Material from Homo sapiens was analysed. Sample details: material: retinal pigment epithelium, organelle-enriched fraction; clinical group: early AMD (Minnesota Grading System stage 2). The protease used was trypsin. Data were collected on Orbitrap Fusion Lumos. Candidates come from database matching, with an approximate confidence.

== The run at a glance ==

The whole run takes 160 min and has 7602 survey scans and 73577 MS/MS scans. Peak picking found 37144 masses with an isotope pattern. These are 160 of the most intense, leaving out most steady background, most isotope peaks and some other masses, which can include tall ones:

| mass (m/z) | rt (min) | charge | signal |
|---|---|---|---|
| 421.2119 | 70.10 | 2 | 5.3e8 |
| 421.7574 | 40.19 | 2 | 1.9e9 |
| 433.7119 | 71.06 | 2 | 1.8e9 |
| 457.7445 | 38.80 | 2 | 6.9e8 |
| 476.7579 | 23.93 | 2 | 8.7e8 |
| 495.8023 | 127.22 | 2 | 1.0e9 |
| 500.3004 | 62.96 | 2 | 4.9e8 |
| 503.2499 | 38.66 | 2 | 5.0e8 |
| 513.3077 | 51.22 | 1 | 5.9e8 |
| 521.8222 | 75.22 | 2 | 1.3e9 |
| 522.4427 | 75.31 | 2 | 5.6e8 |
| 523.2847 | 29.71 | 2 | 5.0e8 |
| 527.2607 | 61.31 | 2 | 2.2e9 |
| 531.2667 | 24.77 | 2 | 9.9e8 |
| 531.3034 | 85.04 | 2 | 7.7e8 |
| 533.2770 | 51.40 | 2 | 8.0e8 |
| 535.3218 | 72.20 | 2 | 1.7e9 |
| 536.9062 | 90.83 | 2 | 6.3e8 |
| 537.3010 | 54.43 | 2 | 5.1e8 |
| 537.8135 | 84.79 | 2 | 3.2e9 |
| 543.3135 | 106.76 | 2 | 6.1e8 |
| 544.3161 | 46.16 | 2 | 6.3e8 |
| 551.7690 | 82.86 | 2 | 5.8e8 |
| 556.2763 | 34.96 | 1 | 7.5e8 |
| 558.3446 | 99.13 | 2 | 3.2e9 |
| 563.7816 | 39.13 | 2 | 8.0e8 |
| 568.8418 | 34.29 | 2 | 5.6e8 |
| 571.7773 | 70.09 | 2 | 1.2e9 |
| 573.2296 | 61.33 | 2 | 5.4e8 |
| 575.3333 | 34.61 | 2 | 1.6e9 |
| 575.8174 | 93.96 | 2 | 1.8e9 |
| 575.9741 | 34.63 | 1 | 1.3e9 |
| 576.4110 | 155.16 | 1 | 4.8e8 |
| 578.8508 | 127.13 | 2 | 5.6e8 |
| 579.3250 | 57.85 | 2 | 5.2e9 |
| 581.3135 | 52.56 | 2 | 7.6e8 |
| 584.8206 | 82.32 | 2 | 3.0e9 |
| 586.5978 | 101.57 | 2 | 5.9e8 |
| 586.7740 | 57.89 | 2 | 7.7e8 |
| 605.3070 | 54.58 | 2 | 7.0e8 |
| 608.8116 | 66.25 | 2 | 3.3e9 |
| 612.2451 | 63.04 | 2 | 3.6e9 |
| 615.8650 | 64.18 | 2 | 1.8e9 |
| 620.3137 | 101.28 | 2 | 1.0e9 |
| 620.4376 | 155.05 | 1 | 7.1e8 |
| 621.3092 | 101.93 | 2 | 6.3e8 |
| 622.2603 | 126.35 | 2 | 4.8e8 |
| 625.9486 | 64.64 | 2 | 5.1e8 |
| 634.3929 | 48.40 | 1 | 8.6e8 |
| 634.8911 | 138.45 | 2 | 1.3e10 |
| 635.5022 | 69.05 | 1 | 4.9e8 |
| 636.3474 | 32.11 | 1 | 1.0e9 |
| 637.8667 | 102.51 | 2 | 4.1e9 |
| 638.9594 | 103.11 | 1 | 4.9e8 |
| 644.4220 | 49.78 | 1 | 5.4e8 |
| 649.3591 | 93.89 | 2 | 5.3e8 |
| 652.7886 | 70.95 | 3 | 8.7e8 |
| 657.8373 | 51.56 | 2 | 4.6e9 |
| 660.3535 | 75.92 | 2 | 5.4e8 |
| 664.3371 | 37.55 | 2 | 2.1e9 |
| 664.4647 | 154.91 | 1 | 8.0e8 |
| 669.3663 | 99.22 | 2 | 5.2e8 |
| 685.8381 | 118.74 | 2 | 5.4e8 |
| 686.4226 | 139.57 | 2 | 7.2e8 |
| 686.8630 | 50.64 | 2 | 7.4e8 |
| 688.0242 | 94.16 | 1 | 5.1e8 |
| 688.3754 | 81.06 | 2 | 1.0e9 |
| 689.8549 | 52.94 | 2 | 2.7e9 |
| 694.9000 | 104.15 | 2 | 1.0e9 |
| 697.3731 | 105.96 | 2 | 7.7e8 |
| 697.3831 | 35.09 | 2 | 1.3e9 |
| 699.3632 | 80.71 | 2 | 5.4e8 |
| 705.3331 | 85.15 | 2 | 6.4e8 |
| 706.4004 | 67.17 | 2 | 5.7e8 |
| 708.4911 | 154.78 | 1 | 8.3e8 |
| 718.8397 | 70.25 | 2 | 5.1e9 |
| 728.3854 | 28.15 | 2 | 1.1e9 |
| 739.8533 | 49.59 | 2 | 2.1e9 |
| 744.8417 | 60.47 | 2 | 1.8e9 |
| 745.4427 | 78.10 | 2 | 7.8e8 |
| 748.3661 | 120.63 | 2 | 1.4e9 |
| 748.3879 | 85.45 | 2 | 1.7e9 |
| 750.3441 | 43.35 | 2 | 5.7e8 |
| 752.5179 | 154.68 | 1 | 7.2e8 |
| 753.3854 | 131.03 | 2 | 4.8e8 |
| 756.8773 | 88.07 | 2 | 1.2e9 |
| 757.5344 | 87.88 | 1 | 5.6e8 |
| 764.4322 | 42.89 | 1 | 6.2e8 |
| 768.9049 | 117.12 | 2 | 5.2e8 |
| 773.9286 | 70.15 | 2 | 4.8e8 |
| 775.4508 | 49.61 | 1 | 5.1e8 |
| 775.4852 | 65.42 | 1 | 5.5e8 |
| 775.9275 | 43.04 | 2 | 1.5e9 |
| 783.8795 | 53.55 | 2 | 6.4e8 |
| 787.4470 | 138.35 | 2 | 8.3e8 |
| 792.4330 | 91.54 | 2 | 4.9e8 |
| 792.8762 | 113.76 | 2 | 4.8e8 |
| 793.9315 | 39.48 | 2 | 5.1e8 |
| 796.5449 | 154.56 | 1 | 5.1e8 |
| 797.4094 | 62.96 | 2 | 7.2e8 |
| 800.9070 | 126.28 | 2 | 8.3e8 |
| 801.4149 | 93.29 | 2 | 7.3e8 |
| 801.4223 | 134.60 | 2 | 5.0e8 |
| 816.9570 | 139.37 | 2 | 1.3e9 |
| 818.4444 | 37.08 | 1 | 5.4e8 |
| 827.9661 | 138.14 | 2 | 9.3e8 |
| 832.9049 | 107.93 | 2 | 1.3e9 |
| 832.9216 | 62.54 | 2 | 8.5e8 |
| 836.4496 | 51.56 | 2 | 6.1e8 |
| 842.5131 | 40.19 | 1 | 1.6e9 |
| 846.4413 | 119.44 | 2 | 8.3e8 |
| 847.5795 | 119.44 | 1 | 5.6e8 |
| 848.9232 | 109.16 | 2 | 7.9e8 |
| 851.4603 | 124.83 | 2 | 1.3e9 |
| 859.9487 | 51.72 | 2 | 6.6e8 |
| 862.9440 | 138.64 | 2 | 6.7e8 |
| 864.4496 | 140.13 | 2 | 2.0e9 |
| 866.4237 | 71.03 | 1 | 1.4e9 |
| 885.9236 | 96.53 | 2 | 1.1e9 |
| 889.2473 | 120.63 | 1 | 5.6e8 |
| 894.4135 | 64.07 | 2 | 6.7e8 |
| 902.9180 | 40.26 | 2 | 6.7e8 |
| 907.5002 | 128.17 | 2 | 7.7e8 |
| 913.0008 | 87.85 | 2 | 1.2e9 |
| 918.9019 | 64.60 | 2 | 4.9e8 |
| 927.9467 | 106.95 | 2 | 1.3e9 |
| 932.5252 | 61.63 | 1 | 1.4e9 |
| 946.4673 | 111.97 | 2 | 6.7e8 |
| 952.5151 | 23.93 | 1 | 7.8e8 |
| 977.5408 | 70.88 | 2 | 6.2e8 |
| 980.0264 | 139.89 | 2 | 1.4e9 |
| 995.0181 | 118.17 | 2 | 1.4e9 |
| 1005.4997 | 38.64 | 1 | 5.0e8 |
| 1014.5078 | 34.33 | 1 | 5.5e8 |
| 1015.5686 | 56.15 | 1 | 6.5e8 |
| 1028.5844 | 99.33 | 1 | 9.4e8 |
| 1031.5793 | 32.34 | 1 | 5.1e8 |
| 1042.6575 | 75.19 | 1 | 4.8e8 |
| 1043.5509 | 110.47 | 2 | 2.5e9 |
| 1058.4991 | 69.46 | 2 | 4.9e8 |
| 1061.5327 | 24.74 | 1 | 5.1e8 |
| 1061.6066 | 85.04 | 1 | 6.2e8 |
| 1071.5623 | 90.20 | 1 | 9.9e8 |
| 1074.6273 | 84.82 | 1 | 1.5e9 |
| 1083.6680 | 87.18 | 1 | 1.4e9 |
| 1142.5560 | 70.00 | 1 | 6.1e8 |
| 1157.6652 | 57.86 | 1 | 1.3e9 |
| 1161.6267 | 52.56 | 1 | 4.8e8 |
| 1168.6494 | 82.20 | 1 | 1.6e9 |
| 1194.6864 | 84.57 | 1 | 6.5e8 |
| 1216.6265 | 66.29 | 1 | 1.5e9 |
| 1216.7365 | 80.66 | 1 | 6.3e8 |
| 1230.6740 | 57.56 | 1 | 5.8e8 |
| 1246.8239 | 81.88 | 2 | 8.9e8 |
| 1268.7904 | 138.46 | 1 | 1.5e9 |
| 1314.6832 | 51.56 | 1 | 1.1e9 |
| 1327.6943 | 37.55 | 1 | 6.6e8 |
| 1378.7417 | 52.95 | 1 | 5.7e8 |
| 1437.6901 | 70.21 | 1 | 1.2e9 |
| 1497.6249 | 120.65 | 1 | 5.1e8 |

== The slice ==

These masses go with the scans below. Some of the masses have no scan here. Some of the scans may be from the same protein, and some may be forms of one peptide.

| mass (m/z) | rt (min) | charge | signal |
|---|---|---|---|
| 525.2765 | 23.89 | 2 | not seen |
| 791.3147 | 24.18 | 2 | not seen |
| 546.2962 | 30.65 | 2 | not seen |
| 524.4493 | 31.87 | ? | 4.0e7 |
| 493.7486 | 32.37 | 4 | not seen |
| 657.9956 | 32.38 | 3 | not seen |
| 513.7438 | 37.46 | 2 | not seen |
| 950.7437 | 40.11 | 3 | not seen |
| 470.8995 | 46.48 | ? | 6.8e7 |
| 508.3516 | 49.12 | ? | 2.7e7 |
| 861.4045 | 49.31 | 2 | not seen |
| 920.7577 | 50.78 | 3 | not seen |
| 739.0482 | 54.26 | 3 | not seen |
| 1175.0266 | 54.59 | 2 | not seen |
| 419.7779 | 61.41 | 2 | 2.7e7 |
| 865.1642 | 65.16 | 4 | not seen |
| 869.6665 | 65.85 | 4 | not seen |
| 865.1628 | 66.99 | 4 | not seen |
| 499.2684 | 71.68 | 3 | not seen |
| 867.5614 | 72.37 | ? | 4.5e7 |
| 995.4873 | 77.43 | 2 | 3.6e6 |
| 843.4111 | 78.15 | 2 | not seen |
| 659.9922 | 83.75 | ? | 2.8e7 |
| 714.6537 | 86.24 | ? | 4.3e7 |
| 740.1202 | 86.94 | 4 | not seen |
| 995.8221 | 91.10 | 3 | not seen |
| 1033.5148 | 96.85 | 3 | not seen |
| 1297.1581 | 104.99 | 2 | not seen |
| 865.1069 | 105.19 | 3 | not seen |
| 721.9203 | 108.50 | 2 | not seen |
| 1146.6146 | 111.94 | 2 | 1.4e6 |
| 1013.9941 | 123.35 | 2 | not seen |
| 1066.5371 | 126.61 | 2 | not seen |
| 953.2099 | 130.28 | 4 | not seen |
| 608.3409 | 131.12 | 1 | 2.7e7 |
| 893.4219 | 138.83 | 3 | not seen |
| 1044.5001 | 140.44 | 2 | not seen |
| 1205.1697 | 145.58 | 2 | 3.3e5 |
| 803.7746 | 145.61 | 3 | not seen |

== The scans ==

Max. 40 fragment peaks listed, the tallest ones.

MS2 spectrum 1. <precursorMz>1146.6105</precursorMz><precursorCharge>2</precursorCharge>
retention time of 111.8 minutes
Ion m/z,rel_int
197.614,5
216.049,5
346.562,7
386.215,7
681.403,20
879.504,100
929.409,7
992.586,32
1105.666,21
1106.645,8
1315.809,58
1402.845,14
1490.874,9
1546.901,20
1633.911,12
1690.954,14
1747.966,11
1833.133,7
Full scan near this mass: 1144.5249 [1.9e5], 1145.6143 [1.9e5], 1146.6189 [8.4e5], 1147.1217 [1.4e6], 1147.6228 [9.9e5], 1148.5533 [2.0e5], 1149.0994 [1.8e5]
Ranking:
1) ASLDSAGGSGSSPILLPTPVVGGPR, 90%
Protein: Rhotekin (RTKN, Q9BST9)
Fragment matches: y4 (386.215) | y7 (681.403) | y9 (879.504) | y10 (992.586) | y11 (1105.666) | y13 (1315.809) | y14 (1402.845) | y16 (1546.901) | y17 (1633.911) | y18 (1690.954) | y19 (1747.966)

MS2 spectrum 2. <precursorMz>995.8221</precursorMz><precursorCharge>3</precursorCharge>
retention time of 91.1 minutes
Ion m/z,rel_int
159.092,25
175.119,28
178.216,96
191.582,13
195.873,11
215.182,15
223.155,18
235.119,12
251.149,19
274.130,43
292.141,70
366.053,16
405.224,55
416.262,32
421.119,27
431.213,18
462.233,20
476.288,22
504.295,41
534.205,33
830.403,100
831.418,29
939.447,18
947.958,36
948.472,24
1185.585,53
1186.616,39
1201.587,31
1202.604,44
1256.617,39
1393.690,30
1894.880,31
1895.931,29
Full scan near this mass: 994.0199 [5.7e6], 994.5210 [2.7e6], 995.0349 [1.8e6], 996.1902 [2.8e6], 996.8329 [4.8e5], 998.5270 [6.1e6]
Ranking:
1) GPHLVQSDGTVPFWAHAGNAIPS[+27.9949]SDQIR, 20%
2) GPHLVQSDGTVPFWAHAGNAIPSS[+27.9949]DQIR, 20%
Protein: Protein ERGIC-53 (LMAN1, P49257), if the peptide is right
Fragment matches, assuming the first: imm W (159.092) | y1 (175.119) | int. HL-CO (223.155) | int. PH (235.119) | int. HL (251.149) | b3-H2O (274.130) | b3 (292.141) | b4 (405.224) | y3 (416.262) | b5 (504.295) | y7 (830.403) | y17-NH3 2+ (939.447) | y17 2+ (947.958) | y11 (1185.585) | y12 (1256.617) | y13 (1393.690)

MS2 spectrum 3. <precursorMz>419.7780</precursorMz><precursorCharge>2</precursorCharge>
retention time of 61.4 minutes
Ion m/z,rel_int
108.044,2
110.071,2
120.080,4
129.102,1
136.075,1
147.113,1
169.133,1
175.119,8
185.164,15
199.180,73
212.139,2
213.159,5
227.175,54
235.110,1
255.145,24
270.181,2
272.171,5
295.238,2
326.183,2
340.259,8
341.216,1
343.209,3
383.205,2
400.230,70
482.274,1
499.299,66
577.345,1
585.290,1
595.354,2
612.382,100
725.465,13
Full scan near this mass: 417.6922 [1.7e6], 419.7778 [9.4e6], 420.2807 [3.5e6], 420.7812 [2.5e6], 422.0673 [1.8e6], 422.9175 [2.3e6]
Ranking:
1) LLLVGAPR, 99%
Protein: Integrin alpha-6 (ITGA6, P23229)
Fragment matches: y1 (175.119) | int. LV-CO (185.164) | a2 (199.180) | int. LV (213.159) | b2 (227.175) | y2-NH3 (255.145) | int. LVG (270.181) | y2 (272.171) | y3-NH3 (326.183) | b3 (340.259) | int. LVGA (341.216) | y3 (343.209) | y4-NH3 (383.205) | y4 (400.230) | y5-NH3 (482.274) | y5 (499.299) | y6-NH3 (595.354) | y6 (612.382) | y7 (725.465)

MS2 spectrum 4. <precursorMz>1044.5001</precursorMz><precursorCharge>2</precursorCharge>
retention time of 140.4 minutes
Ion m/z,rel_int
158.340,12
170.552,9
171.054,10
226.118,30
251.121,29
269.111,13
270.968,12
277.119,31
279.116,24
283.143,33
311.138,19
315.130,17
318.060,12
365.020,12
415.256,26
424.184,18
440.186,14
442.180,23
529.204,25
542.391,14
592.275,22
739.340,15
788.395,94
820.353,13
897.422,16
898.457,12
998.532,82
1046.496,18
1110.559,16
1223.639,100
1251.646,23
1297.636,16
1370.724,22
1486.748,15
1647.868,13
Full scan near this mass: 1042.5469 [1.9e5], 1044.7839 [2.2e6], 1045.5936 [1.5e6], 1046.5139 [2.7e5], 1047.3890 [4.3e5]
Ranking:
1) FMYFEFPQPLPVC[+57.0215]GDIK, 90%
Protein: Phosphatidylinositol 3,4,5-trisphosphate 3-phosphatase and dual-specificity protein phosphatase PTEN (PTEN, P60484)
Fragment matches: int. PQ (226.118) | a2 (251.121) | int. FE (277.119) | b2 (279.116) | int. YF-CO (283.143) | int. YF (311.138) | int. FEF (424.184) | b3 (442.180) | int. PVC[+57.0215]GD (529.204) | y5 (592.275) | y7 (788.395) | y9 (998.532) | y11 (1223.639)

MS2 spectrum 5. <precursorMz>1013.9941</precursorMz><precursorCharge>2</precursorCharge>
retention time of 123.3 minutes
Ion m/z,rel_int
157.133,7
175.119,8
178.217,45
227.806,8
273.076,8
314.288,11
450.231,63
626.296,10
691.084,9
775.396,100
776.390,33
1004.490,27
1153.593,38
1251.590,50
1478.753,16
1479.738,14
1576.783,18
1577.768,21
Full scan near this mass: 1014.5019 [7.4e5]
Ranking:
1) SFQSNVLFAEAGPDFELR, 55%
Protein: Rhotekin (RTKN, Q9BST9), if the peptide is right
Fragment matches: y1 (175.119) | y11 2+ (626.296) | b7 (776.390) | b12 (1251.590) | y14 (1577.768)

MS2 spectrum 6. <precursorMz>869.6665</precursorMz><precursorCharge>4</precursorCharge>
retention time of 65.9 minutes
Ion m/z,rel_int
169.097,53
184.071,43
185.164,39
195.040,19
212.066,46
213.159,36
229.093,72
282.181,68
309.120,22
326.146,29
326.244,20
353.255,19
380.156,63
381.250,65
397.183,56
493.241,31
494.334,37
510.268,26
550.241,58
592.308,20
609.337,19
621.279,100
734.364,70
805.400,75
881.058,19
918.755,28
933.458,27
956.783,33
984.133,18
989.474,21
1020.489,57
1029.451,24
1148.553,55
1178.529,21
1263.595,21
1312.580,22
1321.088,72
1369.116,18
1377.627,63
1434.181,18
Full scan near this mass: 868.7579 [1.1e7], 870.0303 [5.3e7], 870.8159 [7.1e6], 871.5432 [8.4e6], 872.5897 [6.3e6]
Ranking:
1) NNPAIVIIGNNGQIHYDHQNDGASQALASC[+57.0215]QR, 99%
Protein: Protein ERGIC-53 (LMAN1, P49257)
Fragment matches: int. PA (169.097) | int. IV-CO (185.164) | b2-NH3 (212.066) | int. IV (213.159) | b2 (229.093) | int. PAI (282.181) | b3-NH3 (309.120) | b3 (326.146) | int. IVI (326.244) | b4-NH3 (380.156) | int. PAIV (381.250) | b4 (397.183) | b5-NH3 (493.241) | int. PAIVI (494.334) | b5 (510.268) | y4 (550.241) | b6-NH3 (592.308) | b6 (609.337) | y5 (621.279) | y6 (734.364) | y7 (805.400) | y24 3+ (881.058) | y25 3+ (918.755) | y8 (933.458) | y27 3+ (989.474) | y9 (1020.489) | y18 2+ (1029.451) | y11 (1148.553) | y21 2+ (1178.529) | y24-NH3 2+ (1312.580) | y24 2+ (1321.088) | y25-NH3 2+ (1369.116) | y13 (1377.627) | y26 2+ (1434.181)

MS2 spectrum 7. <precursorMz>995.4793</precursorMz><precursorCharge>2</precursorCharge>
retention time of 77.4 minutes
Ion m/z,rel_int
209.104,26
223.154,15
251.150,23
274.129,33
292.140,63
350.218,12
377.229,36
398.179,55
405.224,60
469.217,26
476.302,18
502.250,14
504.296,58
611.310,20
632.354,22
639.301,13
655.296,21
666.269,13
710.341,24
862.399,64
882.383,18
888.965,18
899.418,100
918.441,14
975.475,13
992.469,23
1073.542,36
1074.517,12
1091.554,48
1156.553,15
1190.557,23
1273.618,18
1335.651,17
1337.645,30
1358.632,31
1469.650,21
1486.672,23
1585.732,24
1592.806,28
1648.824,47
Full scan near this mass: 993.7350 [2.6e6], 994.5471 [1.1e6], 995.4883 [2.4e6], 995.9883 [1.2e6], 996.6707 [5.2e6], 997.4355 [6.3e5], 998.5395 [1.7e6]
Ranking:
1) GPHLVQSDGTVPFWAHAGN, 99%
Protein: Protein ERGIC-53 (LMAN1, P49257)
Fragment matches: int. AH (209.104) | int. HL-CO (223.154) | int. HL (251.150) | b3-H2O (274.129) | b3 (292.140) | int. HLV (350.218) | a4 (377.229) | y4 (398.179) | b4 (405.224) | y5 (469.217) | a5 (476.302) | b5 (504.296) | b6 (632.354) | int. PFWAH (639.301) | y6 (655.296) | int. PFWAHA (710.341) | y8-NH3 (882.383) | y8 (899.418) | y17 2+ (918.441) | b10 (992.469) | b11-H2O (1073.542) | b11-NH3 (1074.517) | b11 (1091.554) | y11 (1156.553) | b13 (1335.651) | y13 (1358.632) | y14-NH3 (1469.650) | y14 (1486.672) | y15 (1585.732) | b15 (1592.806)

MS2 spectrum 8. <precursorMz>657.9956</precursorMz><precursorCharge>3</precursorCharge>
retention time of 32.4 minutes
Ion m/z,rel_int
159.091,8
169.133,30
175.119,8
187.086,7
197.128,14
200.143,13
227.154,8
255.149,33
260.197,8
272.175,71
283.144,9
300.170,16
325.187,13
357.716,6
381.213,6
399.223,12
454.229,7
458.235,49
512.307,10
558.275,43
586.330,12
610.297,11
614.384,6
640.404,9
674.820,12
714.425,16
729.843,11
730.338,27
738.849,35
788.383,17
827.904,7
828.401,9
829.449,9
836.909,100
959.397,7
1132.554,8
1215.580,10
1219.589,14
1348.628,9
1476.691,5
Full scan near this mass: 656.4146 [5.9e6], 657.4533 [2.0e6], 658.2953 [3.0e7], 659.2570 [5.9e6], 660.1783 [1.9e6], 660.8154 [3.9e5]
Ranking:
1) WLPVQESSTDDKKPGER, 99%
Protein: Signal peptidase complex subunit 1 (SPCS1, Q9Y6A9)
Fragment matches: imm W (159.091) | int. PV-CO (169.133) | y1 (175.119) | int. PV (197.128) | a2 (272.175) | b2 (300.170) | int. PVQ (325.187) | y6 2+ (357.716) | int. PVQE (454.229) | y4 (458.235) | y15 3+ (558.275) | y5 (586.330) | y11 2+ (610.297) | y12 2+ (674.820) | y6 (714.425) | y13-H2O 2+ (729.843) | y13-NH3 2+ (730.338) | y13 2+ (738.849) | y14 2+ (788.383) | y15-H2O 2+ (827.904) | y15-NH3 2+ (828.401) | y7 (829.449) | y15 2+ (836.909) | y10 (1132.554) | y11 (1219.589) | y12 (1348.628) | y13 (1476.691)

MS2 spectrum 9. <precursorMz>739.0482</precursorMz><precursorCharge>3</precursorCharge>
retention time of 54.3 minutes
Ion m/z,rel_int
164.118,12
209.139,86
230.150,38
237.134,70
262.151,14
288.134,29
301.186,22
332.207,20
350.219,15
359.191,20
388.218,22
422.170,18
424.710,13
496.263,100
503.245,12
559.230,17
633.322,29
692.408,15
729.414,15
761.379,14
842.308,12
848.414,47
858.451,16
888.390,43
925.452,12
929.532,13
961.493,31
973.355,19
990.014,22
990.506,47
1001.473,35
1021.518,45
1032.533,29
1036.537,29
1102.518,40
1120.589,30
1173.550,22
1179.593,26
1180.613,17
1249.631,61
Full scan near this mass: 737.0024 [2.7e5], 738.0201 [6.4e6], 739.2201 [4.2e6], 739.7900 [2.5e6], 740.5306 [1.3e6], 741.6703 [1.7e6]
Ranking:
1) HVIQTLSQEFALSQHPHSR, 99%
Protein: Protein VAC14 homolog (VAC14, Q08AM6)
Fragment matches: a2 (209.139) | b2 (237.134) | y2 (262.151) | b3-H2O (332.207) | b3 (350.219) | y7 2+ (424.710) | y4 (496.263) | y5 (633.322) | b6 (692.408) | y6 (761.379) | y7 (848.414) | y8 (961.493) | y17 2+ (990.014) | y9 (1032.533) | b9 (1036.537) | y10 (1179.593)
Looks chimeric with: TKEVYELLDSPGK [z=2] - b2 (230.150) | y3 (301.186) | b3 (359.191) | y4 (388.218) | y5 (503.245) | y7 (729.414) | y8 (858.451) | y9 (1021.518) | y10 (1120.589) | y11 (1249.631)

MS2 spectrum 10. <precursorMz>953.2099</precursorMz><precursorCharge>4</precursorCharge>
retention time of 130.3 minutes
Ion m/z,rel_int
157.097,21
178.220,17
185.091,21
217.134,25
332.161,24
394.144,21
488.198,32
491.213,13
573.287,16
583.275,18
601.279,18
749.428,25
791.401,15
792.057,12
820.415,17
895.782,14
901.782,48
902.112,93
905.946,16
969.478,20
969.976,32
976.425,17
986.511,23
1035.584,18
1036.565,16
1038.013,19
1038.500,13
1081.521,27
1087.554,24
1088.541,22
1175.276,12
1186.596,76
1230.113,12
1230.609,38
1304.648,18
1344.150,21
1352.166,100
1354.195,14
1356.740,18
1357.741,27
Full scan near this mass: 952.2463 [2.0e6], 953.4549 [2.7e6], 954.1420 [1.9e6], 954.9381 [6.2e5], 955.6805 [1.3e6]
Ranking:
1) SPSTDIFDMIPFSPISHQSSMPTRN[+0.9840]GTQPPPVPSR, 80%
Protein: PTB domain-containing engulfment adapter protein 1 (GULP1, Q9UBP9), if the peptide is right
Fragment matches: a2 (157.097) | b2 (185.091) | int. PFS (332.161) | int. FDM (394.144) | b5 (488.198) | int. DIFD (491.213) | a6 (573.287) | b6-H2O (583.275) | b6 (601.279) | y7 (749.428) | y22 3+ (791.401) | y23 3+ (820.415) | y25 3+ (901.782) | y25 3+ 13C (902.112) | y18 2+ (969.478) | y18 2+ 13C (969.976) | b9-H2O (976.425) | y19 2+ (1038.013) | y20 2+ (1081.521) | y22 2+ (1186.596) | y23 2+ (1230.113) | y25 2+ (1352.166)

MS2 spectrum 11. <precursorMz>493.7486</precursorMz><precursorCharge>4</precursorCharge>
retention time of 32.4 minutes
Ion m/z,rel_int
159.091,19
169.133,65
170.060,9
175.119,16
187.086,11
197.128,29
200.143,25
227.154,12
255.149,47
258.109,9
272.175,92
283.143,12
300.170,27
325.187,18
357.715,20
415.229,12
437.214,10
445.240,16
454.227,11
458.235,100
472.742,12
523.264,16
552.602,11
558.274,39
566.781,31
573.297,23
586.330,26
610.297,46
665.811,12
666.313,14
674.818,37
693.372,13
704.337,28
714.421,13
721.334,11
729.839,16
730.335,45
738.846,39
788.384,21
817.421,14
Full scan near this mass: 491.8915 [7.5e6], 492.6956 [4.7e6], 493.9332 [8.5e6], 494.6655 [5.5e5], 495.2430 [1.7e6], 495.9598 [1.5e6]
The same neutral mass as scan 8, at another charge and at about the same time. Recurring here: that scan's y5, y6, y6 2+, y11 2+, y12 2+, y13 2+, y14 2+ and y15 3+.
Ranking:
1) WLPVQESSTDDKKPGER, 99%
Protein: Signal peptidase complex subunit 1 (SPCS1, Q9Y6A9)
Fragment matches: imm W (159.091) | int. PV-CO (169.133) | y1 (175.119) | int. PV (197.128) | int. QE (258.109) | a2 (272.175) | b2 (300.170) | int. PVQ (325.187) | y6 2+ (357.715) | y7 2+ (415.229) | int. PVQE (454.227) | y4 (458.235) | y8 2+ (472.742) | y9 2+ (523.264) | y15 3+ (558.274) | y10 2+ (566.781) | y5 (586.330) | y11 2+ (610.297) | y12-H2O 2+ (665.811) | y12-H2O 2+ 13C (666.313) | y12 2+ (674.818) | y6 (714.421) | y13-H2O 2+ (729.839) | y13-NH3 2+ (730.335) | y13 2+ (738.846) | y14 2+ (788.384)
Looks chimeric with: AVIMGAPGSGK [z=2] - y5 (445.240) | y7 (573.297) | y8 (704.337) | y9 (817.421)

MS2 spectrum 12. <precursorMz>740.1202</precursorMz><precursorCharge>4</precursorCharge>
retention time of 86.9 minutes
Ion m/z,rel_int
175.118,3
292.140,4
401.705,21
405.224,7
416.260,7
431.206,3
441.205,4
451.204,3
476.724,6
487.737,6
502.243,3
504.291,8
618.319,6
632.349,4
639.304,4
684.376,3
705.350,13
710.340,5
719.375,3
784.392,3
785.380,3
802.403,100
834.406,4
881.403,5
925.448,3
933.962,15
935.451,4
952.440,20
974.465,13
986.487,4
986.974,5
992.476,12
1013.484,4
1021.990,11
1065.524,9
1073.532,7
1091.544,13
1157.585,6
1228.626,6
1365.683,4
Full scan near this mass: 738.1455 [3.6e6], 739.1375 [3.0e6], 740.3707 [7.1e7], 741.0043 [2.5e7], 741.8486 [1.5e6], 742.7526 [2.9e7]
Against scan 7, the neutral mass is about 967.51 Da heavier. Shared peaks include scan 7's b3, b4, b5, b6, b10 and b11. Moved by the same mass: scan 7's y4 to 1365.683 (y13 here).
Ranking:
1) GPHLVQSDGTVPFWAHAGNAIPSSDQIR, 99%
Protein: Protein ERGIC-53 (LMAN1, P49257)
Fragment matches: y1 (175.118) | b3 (292.140) | y7 2+ (401.705) | b4 (405.224) | y3 (416.260) | int. PFW (431.206) | b10-H2O 2+ (487.737) | int. PFWA (502.243) | b5 (504.291) | y5 (618.319) | b6 (632.349) | int. PFWAH (639.304) | y6 (705.350) | int. PFWAHA (710.340) | b7 (719.375) | y7-H2O (784.392) | y7-NH3 (785.380) | y7 (802.403) | b8 (834.406) | y17-NH3 2+ (925.448) | y17 2+ (933.962) | b10-H2O (974.465) | parent 3+ (986.487) | b10 (992.476) | b20-NH3 2+ (1013.484) | b20 2+ (1021.990) | b11-H2O (1073.532) | b11 (1091.544) | y11 (1157.585) | y12 (1228.626) | y13 (1365.683)

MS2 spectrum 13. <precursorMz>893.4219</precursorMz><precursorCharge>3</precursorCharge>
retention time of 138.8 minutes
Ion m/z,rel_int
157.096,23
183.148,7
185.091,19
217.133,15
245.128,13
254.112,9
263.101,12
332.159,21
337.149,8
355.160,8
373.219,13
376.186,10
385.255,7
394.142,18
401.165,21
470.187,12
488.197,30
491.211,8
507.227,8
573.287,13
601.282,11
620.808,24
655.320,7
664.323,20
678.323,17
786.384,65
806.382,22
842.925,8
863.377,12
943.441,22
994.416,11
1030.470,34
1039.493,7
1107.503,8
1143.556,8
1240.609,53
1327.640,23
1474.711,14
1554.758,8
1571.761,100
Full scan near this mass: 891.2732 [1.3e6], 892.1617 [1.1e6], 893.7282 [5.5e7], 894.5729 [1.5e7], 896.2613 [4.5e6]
Ranking:
1) SPSTDIFDMIPFSPISHQSSMPTR, 99%
Protein: PTB domain-containing engulfment adapter protein 1 (GULP1, Q9UBP9)
Fragment matches: a2 (157.096) | b2 (185.091) | int. PF-CO (217.133) | int. PF (245.128) | b3-H2O (254.112) | int. FD (263.101) | int. PFS (332.159) | b4-H2O (355.160) | y3 (373.219) | int. DIF (376.186) | int. FDM (394.142) | int. PSTD (401.165) | b5-H2O (470.187) | b5 (488.197) | int. DIFD (491.211) | y9-NH3 2+ (507.227) | a6 (573.287) | b6 (601.282) | y11 2+ (620.808) | y12-H2O 2+ (655.320) | y12 2+ (664.323) | y6 (678.323) | y14 2+ (786.384) | y7 (806.382) | y15 2+ (842.925) | b8 (863.377) | y8 (943.441) | b9 (994.416) | y9 (1030.470) | y18 2+ (1039.493) | b10 (1107.503) | y10 (1143.556) | y11 (1240.609) | y12 (1327.640) | y13 (1474.711) | y14 (1571.761)

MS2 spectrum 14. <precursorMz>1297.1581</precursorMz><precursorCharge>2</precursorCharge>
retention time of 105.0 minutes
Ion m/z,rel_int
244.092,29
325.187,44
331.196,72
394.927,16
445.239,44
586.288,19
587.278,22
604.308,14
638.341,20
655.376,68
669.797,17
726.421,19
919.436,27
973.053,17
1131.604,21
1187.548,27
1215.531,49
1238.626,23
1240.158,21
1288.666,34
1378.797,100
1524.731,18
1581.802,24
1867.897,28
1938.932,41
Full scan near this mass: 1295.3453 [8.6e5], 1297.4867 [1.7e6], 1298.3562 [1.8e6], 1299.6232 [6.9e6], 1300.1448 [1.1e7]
Ranking:
1) DQLQTFSEEHPVLLTEAPLNPSK, 90%
Protein: Beta-centractin (ACTR1B, P42025)
Fragment matches: b2 (244.092) | int. PLN (325.187) | y3 (331.196) | y4 (445.239) | b5 (586.288) | y6-NH3 (638.341) | y6 (655.376) | y7 (726.421) | b10 (1215.531) | parent-NH3 2+ (1288.666) | y13 (1378.797) | b13 (1524.731) | b16 (1867.897) | b17 (1938.932)

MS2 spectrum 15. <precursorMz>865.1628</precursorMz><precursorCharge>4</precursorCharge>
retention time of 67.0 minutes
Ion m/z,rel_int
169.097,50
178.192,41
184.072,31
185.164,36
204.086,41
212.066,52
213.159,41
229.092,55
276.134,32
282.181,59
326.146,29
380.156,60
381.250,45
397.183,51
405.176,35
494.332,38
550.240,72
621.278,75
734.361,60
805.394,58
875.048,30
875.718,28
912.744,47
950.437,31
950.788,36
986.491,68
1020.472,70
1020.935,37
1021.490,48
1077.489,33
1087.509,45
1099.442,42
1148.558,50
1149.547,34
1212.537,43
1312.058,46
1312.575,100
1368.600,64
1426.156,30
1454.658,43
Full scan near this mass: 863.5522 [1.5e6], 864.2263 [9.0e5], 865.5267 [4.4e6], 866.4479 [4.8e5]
Ranking:
1) NNPAIVIIGNNGQIHYD[-18.0106]HQNDGASQALASC[+57.0215]QR, 20%
2) NNPAIVIIGNNGQIHYDHQND[-18.0106]GASQALASC[+57.0215]QR, 15%
Protein: Protein ERGIC-53 (LMAN1, P49257), if the peptide is right
Fragment matches, assuming the first: int. PA (169.097) | int. IV-CO (185.164) | b2-NH3 (212.066) | int. IV (213.159) | b2 (229.092) | int. PAI (282.181) | b3 (326.146) | b4-NH3 (380.156) | int. PAIV (381.250) | b4 (397.183) | int. PAIVI (494.332) | y4 (550.240) | y5 (621.278) | y6 (734.361) | y7 (805.394) | y24 3+ (875.048) | y25 3+ (912.744) | y26 3+ (950.437) | y9 (1020.472) | y11 (1148.558) | y24 2+ (1312.058) | y25 2+ (1368.600)

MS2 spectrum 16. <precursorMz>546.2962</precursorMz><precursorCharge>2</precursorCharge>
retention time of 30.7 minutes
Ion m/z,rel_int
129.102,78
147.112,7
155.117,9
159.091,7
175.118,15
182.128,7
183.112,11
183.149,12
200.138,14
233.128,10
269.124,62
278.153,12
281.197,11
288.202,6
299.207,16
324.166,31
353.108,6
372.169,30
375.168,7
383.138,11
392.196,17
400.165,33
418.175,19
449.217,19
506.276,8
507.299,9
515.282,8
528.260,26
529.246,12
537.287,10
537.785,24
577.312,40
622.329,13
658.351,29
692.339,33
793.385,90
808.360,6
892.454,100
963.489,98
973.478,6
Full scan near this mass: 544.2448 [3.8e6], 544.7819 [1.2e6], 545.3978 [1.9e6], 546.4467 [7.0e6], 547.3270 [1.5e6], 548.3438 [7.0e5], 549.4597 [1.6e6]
Ranking:
1) KAVTDAIMSR, 99%
Protein: E3 ubiquitin-protein ligase synoviolin (SYVN1, Q86TM6)
Fragment matches: y1 (175.118) | b2-H2O (182.128) | b2-NH3 (183.112) | b2 (200.138) | b3-H2O (281.197) | b3 (299.207) | y4 (506.276) | b5 (515.282) | parent-H2O 2+ (537.287) | parent-NH3 2+ (537.785) | y5 (577.312) | y6 (692.339) | y7 (793.385) | y8 (892.454) | y9 (963.489)

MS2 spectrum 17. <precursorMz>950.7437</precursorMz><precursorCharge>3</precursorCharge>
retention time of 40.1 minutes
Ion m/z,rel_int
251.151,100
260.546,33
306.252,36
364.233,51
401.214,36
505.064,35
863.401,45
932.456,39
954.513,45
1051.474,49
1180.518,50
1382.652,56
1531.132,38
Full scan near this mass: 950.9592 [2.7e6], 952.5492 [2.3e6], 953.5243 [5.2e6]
Ranking:
1) LHLAGPC[+57.0215]C[+57.0215]PSEMDTTETSGPGNHPER, 90%
Protein: Retbindin (RTBDN, Q9BSG5)
Fragment matches: b2 (251.151) | b3 (364.233) | y3 (401.214) | y8 (863.401) | y10 (1051.474) | y11 (1180.518) | y13 (1382.652)

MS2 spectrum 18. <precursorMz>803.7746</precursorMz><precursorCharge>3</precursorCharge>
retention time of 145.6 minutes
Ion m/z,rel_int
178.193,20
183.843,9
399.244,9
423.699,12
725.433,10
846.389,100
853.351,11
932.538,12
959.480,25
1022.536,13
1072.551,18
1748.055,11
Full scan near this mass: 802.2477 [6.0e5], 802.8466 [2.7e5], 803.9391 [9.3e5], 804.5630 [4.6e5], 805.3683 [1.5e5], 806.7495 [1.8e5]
Ranking:
1) VLQDVDVLSALALLLPQGAC[+57.0215]TGR, 60%
Protein: ATP-binding cassette sub-family A member 2 (ABCA2, Q9BZC7), if the peptide is right
Fragment matches: y8 2+ (423.699) | y8 (846.389) | y9 (959.480) | b10-H2O (1022.536) | y10 (1072.551)

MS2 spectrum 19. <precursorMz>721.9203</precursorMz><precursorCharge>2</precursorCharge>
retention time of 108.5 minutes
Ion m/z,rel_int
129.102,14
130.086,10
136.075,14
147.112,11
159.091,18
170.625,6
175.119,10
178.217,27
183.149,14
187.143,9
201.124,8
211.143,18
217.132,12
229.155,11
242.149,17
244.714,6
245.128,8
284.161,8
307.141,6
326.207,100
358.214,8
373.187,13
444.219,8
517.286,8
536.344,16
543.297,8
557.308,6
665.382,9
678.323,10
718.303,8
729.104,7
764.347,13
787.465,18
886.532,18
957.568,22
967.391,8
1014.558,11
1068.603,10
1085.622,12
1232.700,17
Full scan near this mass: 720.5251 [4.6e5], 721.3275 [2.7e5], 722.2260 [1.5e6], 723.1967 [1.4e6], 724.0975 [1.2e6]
Ranking:
1) LPFQAVTAQLAGVK, 99%
Protein: Tudor domain-containing protein 7 (TDRD7, Q8NHU6)
Fragment matches: y1-H2O (129.102) | y1-NH3 (130.086) | y1 (147.112) | a2 (183.149) | b2 (211.143) | y2-NH3 (229.155) | int. LAG (242.149) | b3 (358.214) | int. PFQ (373.187) | int. PFQA (444.219) | b5 (557.308) | y13 2+ (665.382) | y8 (787.465) | y9 (886.532) | y10 (957.568) | y11-NH3 (1068.603) | y11 (1085.622) | y12 (1232.700)

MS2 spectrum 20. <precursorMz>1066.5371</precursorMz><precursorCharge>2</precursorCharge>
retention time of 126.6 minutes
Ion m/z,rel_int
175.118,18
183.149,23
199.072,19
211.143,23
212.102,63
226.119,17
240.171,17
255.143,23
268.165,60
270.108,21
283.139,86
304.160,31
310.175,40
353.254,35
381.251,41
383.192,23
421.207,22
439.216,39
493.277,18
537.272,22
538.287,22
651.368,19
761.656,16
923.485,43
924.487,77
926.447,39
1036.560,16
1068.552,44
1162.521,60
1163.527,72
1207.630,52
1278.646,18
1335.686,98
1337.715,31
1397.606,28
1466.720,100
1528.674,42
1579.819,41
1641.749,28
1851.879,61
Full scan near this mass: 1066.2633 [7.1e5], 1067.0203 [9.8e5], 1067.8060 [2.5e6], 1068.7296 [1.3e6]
Ranking:
1) D[-18.0106]TAP[+15.9949]GLIMGAGNLGSQLVEYK, 80%
2) D[-18.0106]TAPGLIM[+15.9949]GAGNLGSQLVEYK, 5%
Protein: VPS10 domain-containing receptor SorCS2 (SORCS2, Q96PQ0)
Fragment matches, assuming the first: b2 (199.072) | b3 (270.108) | y2 (310.175) | y3-H2O (421.207) | y3 (439.216) | y4 (538.287) | y5 (651.368) | y8 (923.485) | y9 (1036.560) | y11 (1207.630) | y12 (1278.646) | y13 (1335.686) | y14 (1466.720) | y15 (1579.819)

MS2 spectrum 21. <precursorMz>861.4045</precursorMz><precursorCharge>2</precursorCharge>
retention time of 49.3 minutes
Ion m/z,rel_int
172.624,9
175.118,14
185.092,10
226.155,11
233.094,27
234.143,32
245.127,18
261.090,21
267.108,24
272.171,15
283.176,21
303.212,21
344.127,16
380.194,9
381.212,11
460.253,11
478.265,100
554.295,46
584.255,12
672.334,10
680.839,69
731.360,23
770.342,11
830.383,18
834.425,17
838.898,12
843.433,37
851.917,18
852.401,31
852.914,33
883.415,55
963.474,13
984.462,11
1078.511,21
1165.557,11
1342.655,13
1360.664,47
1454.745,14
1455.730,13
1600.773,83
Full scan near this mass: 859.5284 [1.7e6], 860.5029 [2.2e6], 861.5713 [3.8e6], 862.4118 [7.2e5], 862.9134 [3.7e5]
Ranking:
1) EMTPGKDEDQLPFSK, 99%
Protein: Kinase suppressor of Ras 1 (KSR1, Q8IVT5)
Fragment matches: a2 (233.094) | y2 (234.143) | int. PF (245.127) | b2 (261.090) | int. PGK (283.176) | b3-H2O (344.127) | y3 (381.212) | y4-H2O (460.253) | y4 (478.265) | y12-NH3 2+ (672.334) | y12 2+ (680.839) | y13 2+ (731.360) | y7 (834.425) | parent-H2O 2+ (852.401) | y8 (963.474) | y9 (1078.511) | y12-H2O (1342.655) | y12 (1360.664)

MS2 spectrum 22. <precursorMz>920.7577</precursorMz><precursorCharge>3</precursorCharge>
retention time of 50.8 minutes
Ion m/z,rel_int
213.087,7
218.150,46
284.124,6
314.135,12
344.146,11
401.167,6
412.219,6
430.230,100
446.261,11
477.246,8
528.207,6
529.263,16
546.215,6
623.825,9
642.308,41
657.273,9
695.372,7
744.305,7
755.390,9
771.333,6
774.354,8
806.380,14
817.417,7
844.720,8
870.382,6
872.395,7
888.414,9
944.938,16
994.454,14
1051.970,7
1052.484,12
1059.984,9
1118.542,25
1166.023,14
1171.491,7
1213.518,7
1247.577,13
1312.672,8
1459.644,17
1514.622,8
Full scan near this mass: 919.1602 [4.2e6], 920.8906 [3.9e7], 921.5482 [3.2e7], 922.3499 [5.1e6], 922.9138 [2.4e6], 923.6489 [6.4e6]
Ranking:
1) IDDPTDSKPEDWDKPEHIPDPDAK, 99%
Protein: Calreticulin (CALR, P27797)
Fragment matches: int. DP (213.087) | y2 (218.150) | int. PDA (284.124) | int. DPT (314.135) | b3 (344.146) | int. PTDS (401.167) | y4-H2O (412.219) | y4 (430.230) | int. PEHI (477.246) | int. PEDW (528.207) | int. PTDSK (529.263) | y11 2+ (623.825) | y6 (642.308) | b6 (657.273) | b7 (744.305) | y7 (755.390) | int. PEDWDK (771.333) | y21 3+ (806.380) | y22 3+ (844.720) | b15 2+ (870.382) | b8 (872.395) | y16 2+ (944.938) | b18 2+ (1059.984) | y10 (1118.542) | b20 2+ (1166.023) | b11 (1213.518) | b13 (1514.622)

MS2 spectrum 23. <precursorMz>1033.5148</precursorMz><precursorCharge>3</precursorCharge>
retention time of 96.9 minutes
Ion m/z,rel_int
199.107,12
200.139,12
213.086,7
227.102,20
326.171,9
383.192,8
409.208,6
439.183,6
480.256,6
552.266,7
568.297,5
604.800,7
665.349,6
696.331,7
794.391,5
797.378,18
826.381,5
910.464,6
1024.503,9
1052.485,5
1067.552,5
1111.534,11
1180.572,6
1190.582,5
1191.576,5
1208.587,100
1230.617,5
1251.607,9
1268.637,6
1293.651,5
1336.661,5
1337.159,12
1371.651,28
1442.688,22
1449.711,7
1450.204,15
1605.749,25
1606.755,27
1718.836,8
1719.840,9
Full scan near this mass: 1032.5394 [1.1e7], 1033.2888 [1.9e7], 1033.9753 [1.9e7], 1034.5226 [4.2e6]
Ranking: no reliable match
Some peaks fit a peptide that may have been co-isolated: AKPEPDILEEEKIYAYPSNITSETGFR [z=3] - b2 (200.139) | y4 (480.256) | y6 (696.331) | y7 (797.378) | y8 (910.464) | y9 (1024.503) | y10 (1111.534) | y11 (1208.587) | b11 (1251.607) | y12 (1371.651) | y13 (1442.688) | y14 (1605.749) | y15 (1718.836)

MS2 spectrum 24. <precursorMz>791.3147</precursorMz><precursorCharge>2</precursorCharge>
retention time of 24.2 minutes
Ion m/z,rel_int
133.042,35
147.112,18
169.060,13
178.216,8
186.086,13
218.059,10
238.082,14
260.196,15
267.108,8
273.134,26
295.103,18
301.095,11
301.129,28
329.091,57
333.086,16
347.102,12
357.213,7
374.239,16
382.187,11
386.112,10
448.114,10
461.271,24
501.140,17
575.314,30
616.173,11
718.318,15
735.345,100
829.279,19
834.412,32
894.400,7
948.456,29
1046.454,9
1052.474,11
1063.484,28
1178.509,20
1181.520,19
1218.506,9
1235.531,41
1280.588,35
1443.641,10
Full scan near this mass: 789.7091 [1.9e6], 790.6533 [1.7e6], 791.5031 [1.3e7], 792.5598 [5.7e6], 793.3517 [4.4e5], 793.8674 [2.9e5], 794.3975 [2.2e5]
Ranking:
1) EGC[+57.0215]GDDNVC[+57.0215]NSNLK, 99%
Protein: Integrin alpha-6 (ITGA6, P23229)
Fragment matches: imm C(cam) (133.042) | y1 (147.112) | b2-H2O (169.060) | int. GC[+57.0215] (218.059) | y2 (260.196) | b3-H2O (329.091) | int. C[+57.0215]GD (333.086) | b3 (347.102) | y3-NH3 (357.213) | y3 (374.239) | b4-H2O (386.112) | int. C[+57.0215]GDD (448.114) | y4 (461.271) | b5-H2O (501.140) | y5 (575.314) | y6-NH3 (718.318) | y6 (735.345) | b8-H2O (829.279) | y7 (834.412) | y8 (948.456) | y9-NH3 (1046.454) | y9 (1063.484) | y10 (1178.509) | y11-NH3 (1218.506) | y11 (1235.531)

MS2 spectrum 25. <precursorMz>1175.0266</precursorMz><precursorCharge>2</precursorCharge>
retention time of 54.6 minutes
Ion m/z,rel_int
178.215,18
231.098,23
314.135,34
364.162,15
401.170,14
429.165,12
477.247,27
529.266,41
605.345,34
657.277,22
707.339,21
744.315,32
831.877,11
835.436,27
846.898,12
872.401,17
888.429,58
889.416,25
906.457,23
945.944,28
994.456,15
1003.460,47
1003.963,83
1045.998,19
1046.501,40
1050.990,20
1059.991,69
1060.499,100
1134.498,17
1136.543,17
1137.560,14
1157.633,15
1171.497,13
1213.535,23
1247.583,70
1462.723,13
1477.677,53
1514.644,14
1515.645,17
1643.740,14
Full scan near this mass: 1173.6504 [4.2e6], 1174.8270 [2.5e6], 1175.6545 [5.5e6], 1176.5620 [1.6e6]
Against scan 22, the neutral mass is about 411.21 Da lighter. Shared peaks include scan 22's b6, b7, b8, b11, b13 and b18 2+. Shifted by that mass: scan 22's y6 to 231.098 (y2 here), y10 to 707.339 (y6 here).
Ranking:
1) IDDPTDSKPEDWDKPEHIPD, 90%
Protein: Calreticulin (CALR, P27797)
Fragment matches: y2 (231.098) | int. DPT (314.135) | int. PEH (364.162) | int. PTDS (401.170) | int. DDPT (429.165) | int. PEHI (477.247) | int. PTDSK (529.266) | b6 (657.277) | y6 (707.339) | b7 (744.315) | y7 (835.436) | y14 2+ (846.898) | b8 (872.401) | y16-H2O 2+ (945.944) | b17-H2O 2+ (994.456) | b17 2+ (1003.460) | b17 2+ 13C (1003.963) | b18-H2O 2+ (1050.990) | b18 2+ (1059.991) | b18 2+ 13C (1060.499) | y9 (1136.543) | b11 (1213.535) | y12 (1477.677) | b13 (1514.644) | b13 13C (1515.645)

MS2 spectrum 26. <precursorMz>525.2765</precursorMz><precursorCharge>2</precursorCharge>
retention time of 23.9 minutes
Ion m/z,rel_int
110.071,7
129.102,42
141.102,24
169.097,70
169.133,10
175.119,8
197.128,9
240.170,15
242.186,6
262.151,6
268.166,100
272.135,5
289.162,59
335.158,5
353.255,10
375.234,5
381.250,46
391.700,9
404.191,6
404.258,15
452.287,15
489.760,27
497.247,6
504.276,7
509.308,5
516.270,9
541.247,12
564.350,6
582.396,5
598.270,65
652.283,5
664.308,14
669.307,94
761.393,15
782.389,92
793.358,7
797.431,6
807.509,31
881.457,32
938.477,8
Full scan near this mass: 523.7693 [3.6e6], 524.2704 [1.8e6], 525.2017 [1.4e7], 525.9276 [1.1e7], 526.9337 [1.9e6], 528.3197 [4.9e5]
Ranking:
1) VGILS[-18.0106]GHDNR, 80%
Protein: Guanine nucleotide-binding protein G(I)/G(S)/G(T) subunit beta-3 (GNB3, P16520), if the peptide is right
Fragment matches: imm H (110.071) | a2 (129.102) | y1 (175.119) | a3 (242.186) | y2-NH3 (272.135) | y2 (289.162) | y3 (404.191) | b5 (452.287) | b6 (509.308) | parent-H2O 2+ (516.270) | y4 (541.247) | y5 (598.270) | b8 (761.393)

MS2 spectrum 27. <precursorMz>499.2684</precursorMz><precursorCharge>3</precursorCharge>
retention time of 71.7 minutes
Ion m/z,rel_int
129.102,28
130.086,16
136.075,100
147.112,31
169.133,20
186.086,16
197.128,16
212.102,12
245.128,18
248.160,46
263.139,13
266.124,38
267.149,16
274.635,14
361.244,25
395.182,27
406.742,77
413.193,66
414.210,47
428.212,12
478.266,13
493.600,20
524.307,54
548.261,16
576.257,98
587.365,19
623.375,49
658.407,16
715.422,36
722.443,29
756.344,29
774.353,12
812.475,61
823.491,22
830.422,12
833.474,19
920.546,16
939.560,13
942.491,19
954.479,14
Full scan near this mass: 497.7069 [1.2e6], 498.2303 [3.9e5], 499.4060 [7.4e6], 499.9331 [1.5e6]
Ranking:
1) HQFYPTVVYLTK, 99%
Protein: E3 ubiquitin-protein ligase synoviolin (SYVN1, Q86TM6)
Fragment matches: y1-H2O (129.102) | y1-NH3 (130.086) | imm Y (136.075) | y1 (147.112) | y2 (248.160) | int. VY (263.139) | b2 (266.124) | y3 (361.244) | b3-H2O (395.182) | b3 (413.193) | b7-H2O 2+ (428.212) | y4 (524.307) | a4 (548.261) | b4 (576.257) | y5 (623.375) | y6 (722.443) | b6-H2O (756.344) | b6 (774.353) | y7 (823.491) | y8 (920.546) | b8-H2O (954.479)

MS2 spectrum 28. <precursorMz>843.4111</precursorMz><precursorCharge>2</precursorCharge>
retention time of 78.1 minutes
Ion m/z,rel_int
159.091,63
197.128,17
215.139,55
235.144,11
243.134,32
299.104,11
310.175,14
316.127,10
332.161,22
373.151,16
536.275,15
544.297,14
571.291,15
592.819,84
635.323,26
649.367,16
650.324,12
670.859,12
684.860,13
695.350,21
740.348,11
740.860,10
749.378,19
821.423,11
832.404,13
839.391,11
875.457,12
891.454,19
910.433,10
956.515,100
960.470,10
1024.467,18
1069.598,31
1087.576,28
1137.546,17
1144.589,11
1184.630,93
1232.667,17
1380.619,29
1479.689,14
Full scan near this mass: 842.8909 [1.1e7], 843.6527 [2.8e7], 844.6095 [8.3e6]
Ranking:
1) GEWEPPVIQNPEYK, 99%
Protein: Calreticulin (CALR, P27797)
Fragment matches: imm W (159.091) | y2 (310.175) | b3 (373.151) | y4 (536.275) | y9 2+ (544.297) | y10 2+ (592.819) | int. PPVIQN (649.367) | y5 (650.324) | y7 (891.454) | y9 (1087.576) | y10 (1184.630)

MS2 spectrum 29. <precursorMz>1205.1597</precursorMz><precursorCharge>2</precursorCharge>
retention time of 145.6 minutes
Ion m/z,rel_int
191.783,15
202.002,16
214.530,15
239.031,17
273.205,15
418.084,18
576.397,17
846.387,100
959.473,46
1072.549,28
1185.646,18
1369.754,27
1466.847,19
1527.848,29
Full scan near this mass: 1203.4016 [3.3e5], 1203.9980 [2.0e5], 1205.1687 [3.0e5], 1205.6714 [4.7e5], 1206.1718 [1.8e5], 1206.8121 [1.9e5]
Ranking:
1) VLQDVDVLSALALLLPQGAC[+57.0215]TGR, 90%
Protein: ATP-binding cassette sub-family A member 2 (ABCA2, Q9BZC7)
Fragment matches: y8 (846.387) | y9 (959.473) | y10 (1072.549) | y11 (1185.646) | y13 (1369.754) | y15 (1527.848)

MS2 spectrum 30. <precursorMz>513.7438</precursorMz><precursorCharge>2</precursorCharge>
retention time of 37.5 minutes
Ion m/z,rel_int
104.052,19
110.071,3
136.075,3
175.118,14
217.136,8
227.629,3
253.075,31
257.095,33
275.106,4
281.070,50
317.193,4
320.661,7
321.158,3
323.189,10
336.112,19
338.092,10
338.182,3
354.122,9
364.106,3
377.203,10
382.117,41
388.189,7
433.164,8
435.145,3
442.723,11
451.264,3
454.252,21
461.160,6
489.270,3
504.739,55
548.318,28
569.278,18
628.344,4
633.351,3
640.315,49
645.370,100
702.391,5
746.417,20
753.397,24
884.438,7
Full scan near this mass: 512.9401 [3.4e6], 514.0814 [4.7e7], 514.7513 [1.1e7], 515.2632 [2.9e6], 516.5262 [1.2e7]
Ranking:
1) C[+39.9949]HTPPLYR, 75%
Protein: Large ribosomal subunit protein eL20 (RPL18A, Q02543), if the peptide is right
Fragment matches: imm H (110.071) | imm Y (136.075) | y1 (175.118) | a2 (253.075) | b2 (281.070) | y2-NH3 (321.158) | y5 2+ (323.189) | y2 (338.182) | a3 (354.122) | b3-H2O (364.106) | b3 (382.117) | y3 (451.264) | b4-H2O (461.160) | parent-H2O 2+ (504.739) | y4 (548.318) | y5-NH3 (628.344) | y5 (645.370) | y6 (746.417)

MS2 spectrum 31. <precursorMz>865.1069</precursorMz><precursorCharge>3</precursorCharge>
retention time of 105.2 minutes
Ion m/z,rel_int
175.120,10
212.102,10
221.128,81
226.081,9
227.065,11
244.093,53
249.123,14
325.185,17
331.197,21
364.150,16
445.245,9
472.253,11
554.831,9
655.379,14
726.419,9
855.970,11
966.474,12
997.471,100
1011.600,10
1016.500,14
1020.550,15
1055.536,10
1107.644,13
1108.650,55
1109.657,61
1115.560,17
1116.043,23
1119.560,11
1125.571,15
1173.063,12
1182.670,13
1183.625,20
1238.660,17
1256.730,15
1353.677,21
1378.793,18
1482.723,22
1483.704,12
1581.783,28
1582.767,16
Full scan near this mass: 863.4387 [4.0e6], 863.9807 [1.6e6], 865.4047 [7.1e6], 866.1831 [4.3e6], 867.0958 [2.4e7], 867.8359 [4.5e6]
The same neutral mass as scan 14, in a different charge state and at about the same time. Shared peaks include that scan's b2, y3, y4, y6, y7 and y13.
Ranking:
1) DQLQTFSEEHPVLLTEAPLNPSK, 90%
Protein: Beta-centractin (ACTR1B, P42025)
Fragment matches: b2-H2O (226.081) | b2-NH3 (227.065) | b2 (244.093) | y3 (331.197) | y4 (445.245) | y6 (655.379) | y7 (726.419) | y11 (1182.670) | y13 (1378.793)

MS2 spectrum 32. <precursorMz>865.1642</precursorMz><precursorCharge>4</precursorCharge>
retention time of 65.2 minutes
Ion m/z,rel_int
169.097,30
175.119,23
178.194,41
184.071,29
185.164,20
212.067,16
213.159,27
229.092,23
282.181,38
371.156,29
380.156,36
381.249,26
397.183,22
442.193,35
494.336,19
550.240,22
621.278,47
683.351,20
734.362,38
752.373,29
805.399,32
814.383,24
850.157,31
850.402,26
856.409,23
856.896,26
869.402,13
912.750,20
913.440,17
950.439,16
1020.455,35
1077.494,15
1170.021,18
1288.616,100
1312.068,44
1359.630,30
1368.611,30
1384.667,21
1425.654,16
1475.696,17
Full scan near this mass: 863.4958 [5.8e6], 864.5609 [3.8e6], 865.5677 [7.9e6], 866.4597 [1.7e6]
Ranking:
1) NNPAIVIIGNNGQIHYD[-18.0106]HQNDGASQALASC[+57.0215]QR, 15%
2) NNPAIVIIGNNGQIHYDHQND[-18.0106]GASQALASC[+57.0215]QR, 15%
Protein: Protein ERGIC-53 (LMAN1, P49257), if the peptide is right
Fragment matches, assuming the first: y1 (175.119) | b2-NH3 (212.067) | b2 (229.092) | int. PAI (282.181) | b4-NH3 (380.156) | int. PAIV (381.249) | b4 (397.183) | int. PAIVI (494.336) | y4 (550.240) | y5 (621.278) | y6 (734.362) | y7 (805.399) | y25 3+ (912.750) | y26 3+ (950.439) | y18 2+ (1020.455) | y24 2+ (1312.068) | y25 2+ (1368.611)

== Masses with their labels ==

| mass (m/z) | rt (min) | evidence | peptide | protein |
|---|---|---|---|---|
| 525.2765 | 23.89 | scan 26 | VGILS[-18.0106]GHDNR (uncertain) | GNB3, if the peptide is right |
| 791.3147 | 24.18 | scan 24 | EGC[+57.0215]GDDNVC[+57.0215]NSNLK | ITGA6 |
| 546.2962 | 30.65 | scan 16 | KAVTDAIMSR | SYVN1 |
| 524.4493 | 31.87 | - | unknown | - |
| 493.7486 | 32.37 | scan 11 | WLPVQESSTDDKKPGER | SPCS1 |
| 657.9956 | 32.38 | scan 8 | WLPVQESSTDDKKPGER | SPCS1 |
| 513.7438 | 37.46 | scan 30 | C[+39.9949]HTPPLYR (uncertain) | RPL18A, if the peptide is right |
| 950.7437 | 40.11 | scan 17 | LHLAGPC[+57.0215]C[+57.0215]PSEMDTTETSGPGNHPER | RTBDN |
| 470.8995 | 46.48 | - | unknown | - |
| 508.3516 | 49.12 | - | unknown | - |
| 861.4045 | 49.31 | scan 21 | EMTPGKDEDQLPFSK | KSR1 |
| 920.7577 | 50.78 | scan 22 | IDDPTDSKPEDWDKPEHIPDPDAK | CALR |
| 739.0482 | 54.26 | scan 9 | HVIQTLSQEFALSQHPHSR | VAC14 |
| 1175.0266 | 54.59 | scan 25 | IDDPTDSKPEDWDKPEHIPD | CALR |
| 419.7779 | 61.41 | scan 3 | LLLVGAPR | ITGA6 |
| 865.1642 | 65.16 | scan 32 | NNPAIVIIGNNGQIHYD[-18.0106]HQNDGASQALASC[+57.0215]QR (only a guess) | LMAN1, if the peptide is right |
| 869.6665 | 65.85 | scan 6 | NNPAIVIIGNNGQIHYDHQNDGASQALASC[+57.0215]QR | LMAN1 |
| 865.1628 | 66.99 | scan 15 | NNPAIVIIGNNGQIHYD[-18.0106]HQNDGASQALASC[+57.0215]QR (only a guess) | LMAN1, if the peptide is right |
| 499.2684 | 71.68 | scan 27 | HQFYPTVVYLTK | SYVN1 |
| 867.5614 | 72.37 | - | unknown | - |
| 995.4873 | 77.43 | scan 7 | GPHLVQSDGTVPFWAHAGN | LMAN1 |
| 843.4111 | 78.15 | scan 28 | GEWEPPVIQNPEYK | CALR |
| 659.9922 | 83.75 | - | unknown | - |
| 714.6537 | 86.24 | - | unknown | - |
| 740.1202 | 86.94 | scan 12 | GPHLVQSDGTVPFWAHAGNAIPSSDQIR | LMAN1 |
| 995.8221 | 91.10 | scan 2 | GPHLVQSDGTVPFWAHAGNAIPS[+27.9949]SDQIR (only a guess) | LMAN1, if the peptide is right |
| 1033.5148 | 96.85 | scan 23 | unknown | - |
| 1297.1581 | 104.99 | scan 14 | DQLQTFSEEHPVLLTEAPLNPSK | ACTR1B |
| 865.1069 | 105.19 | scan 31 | DQLQTFSEEHPVLLTEAPLNPSK | ACTR1B |
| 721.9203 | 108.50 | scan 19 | LPFQAVTAQLAGVK | TDRD7 |
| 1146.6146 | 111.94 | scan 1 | ASLDSAGGSGSSPILLPTPVVGGPR | RTKN |
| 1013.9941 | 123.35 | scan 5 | SFQSNVLFAEAGPDFELR (uncertain) | RTKN, if the peptide is right |
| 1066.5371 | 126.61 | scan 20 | D[-18.0106]TAP[+15.9949]GLIMGAGNLGSQLVEYK (site uncertain) | SORCS2 |
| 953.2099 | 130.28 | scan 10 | SPSTDIFDMIPFSPISHQSSMPTRN[+0.9840]GTQPPPVPSR (uncertain) | GULP1, if the peptide is right |
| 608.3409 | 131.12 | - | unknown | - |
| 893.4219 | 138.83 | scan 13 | SPSTDIFDMIPFSPISHQSSMPTR | GULP1 |
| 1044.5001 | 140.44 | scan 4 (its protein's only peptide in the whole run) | FMYFEFPQPLPVC[+57.0215]GDIK | PTEN (rests on one peptide) |
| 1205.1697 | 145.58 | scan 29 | VLQDVDVLSALALLLPQGAC[+57.0215]TGR | ABCA2 |
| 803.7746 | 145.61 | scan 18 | VLQDVDVLSALALLLPQGAC[+57.0215]TGR (uncertain) | ABCA2, if the peptide is right |

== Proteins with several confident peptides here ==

- Scans 3 and 24: 2 peptides of Integrin alpha-6 (ITGA6, P23229). These scans cover residues 61-68 and 663-676 of its 1130 residues.
- Scans 6, 7 and 12: 3 peptides of Protein ERGIC-53 (LMAN1, P49257). These scans cover residues 54-81 and 161-192 of its 510 residues. Scans 2, 15 and 32 may belong here too.
- Scans 16 and 27: 2 peptides of E3 ubiquitin-protein ligase synoviolin (SYVN1, Q86TM6). These scans cover residues 27-38 and 257-266 of its 617 residues.
- Scans 22, 25 and 28: 3 peptides of Calreticulin (CALR, P27797). These scans cover residues 225-248 and 259-272 of its 417 residues.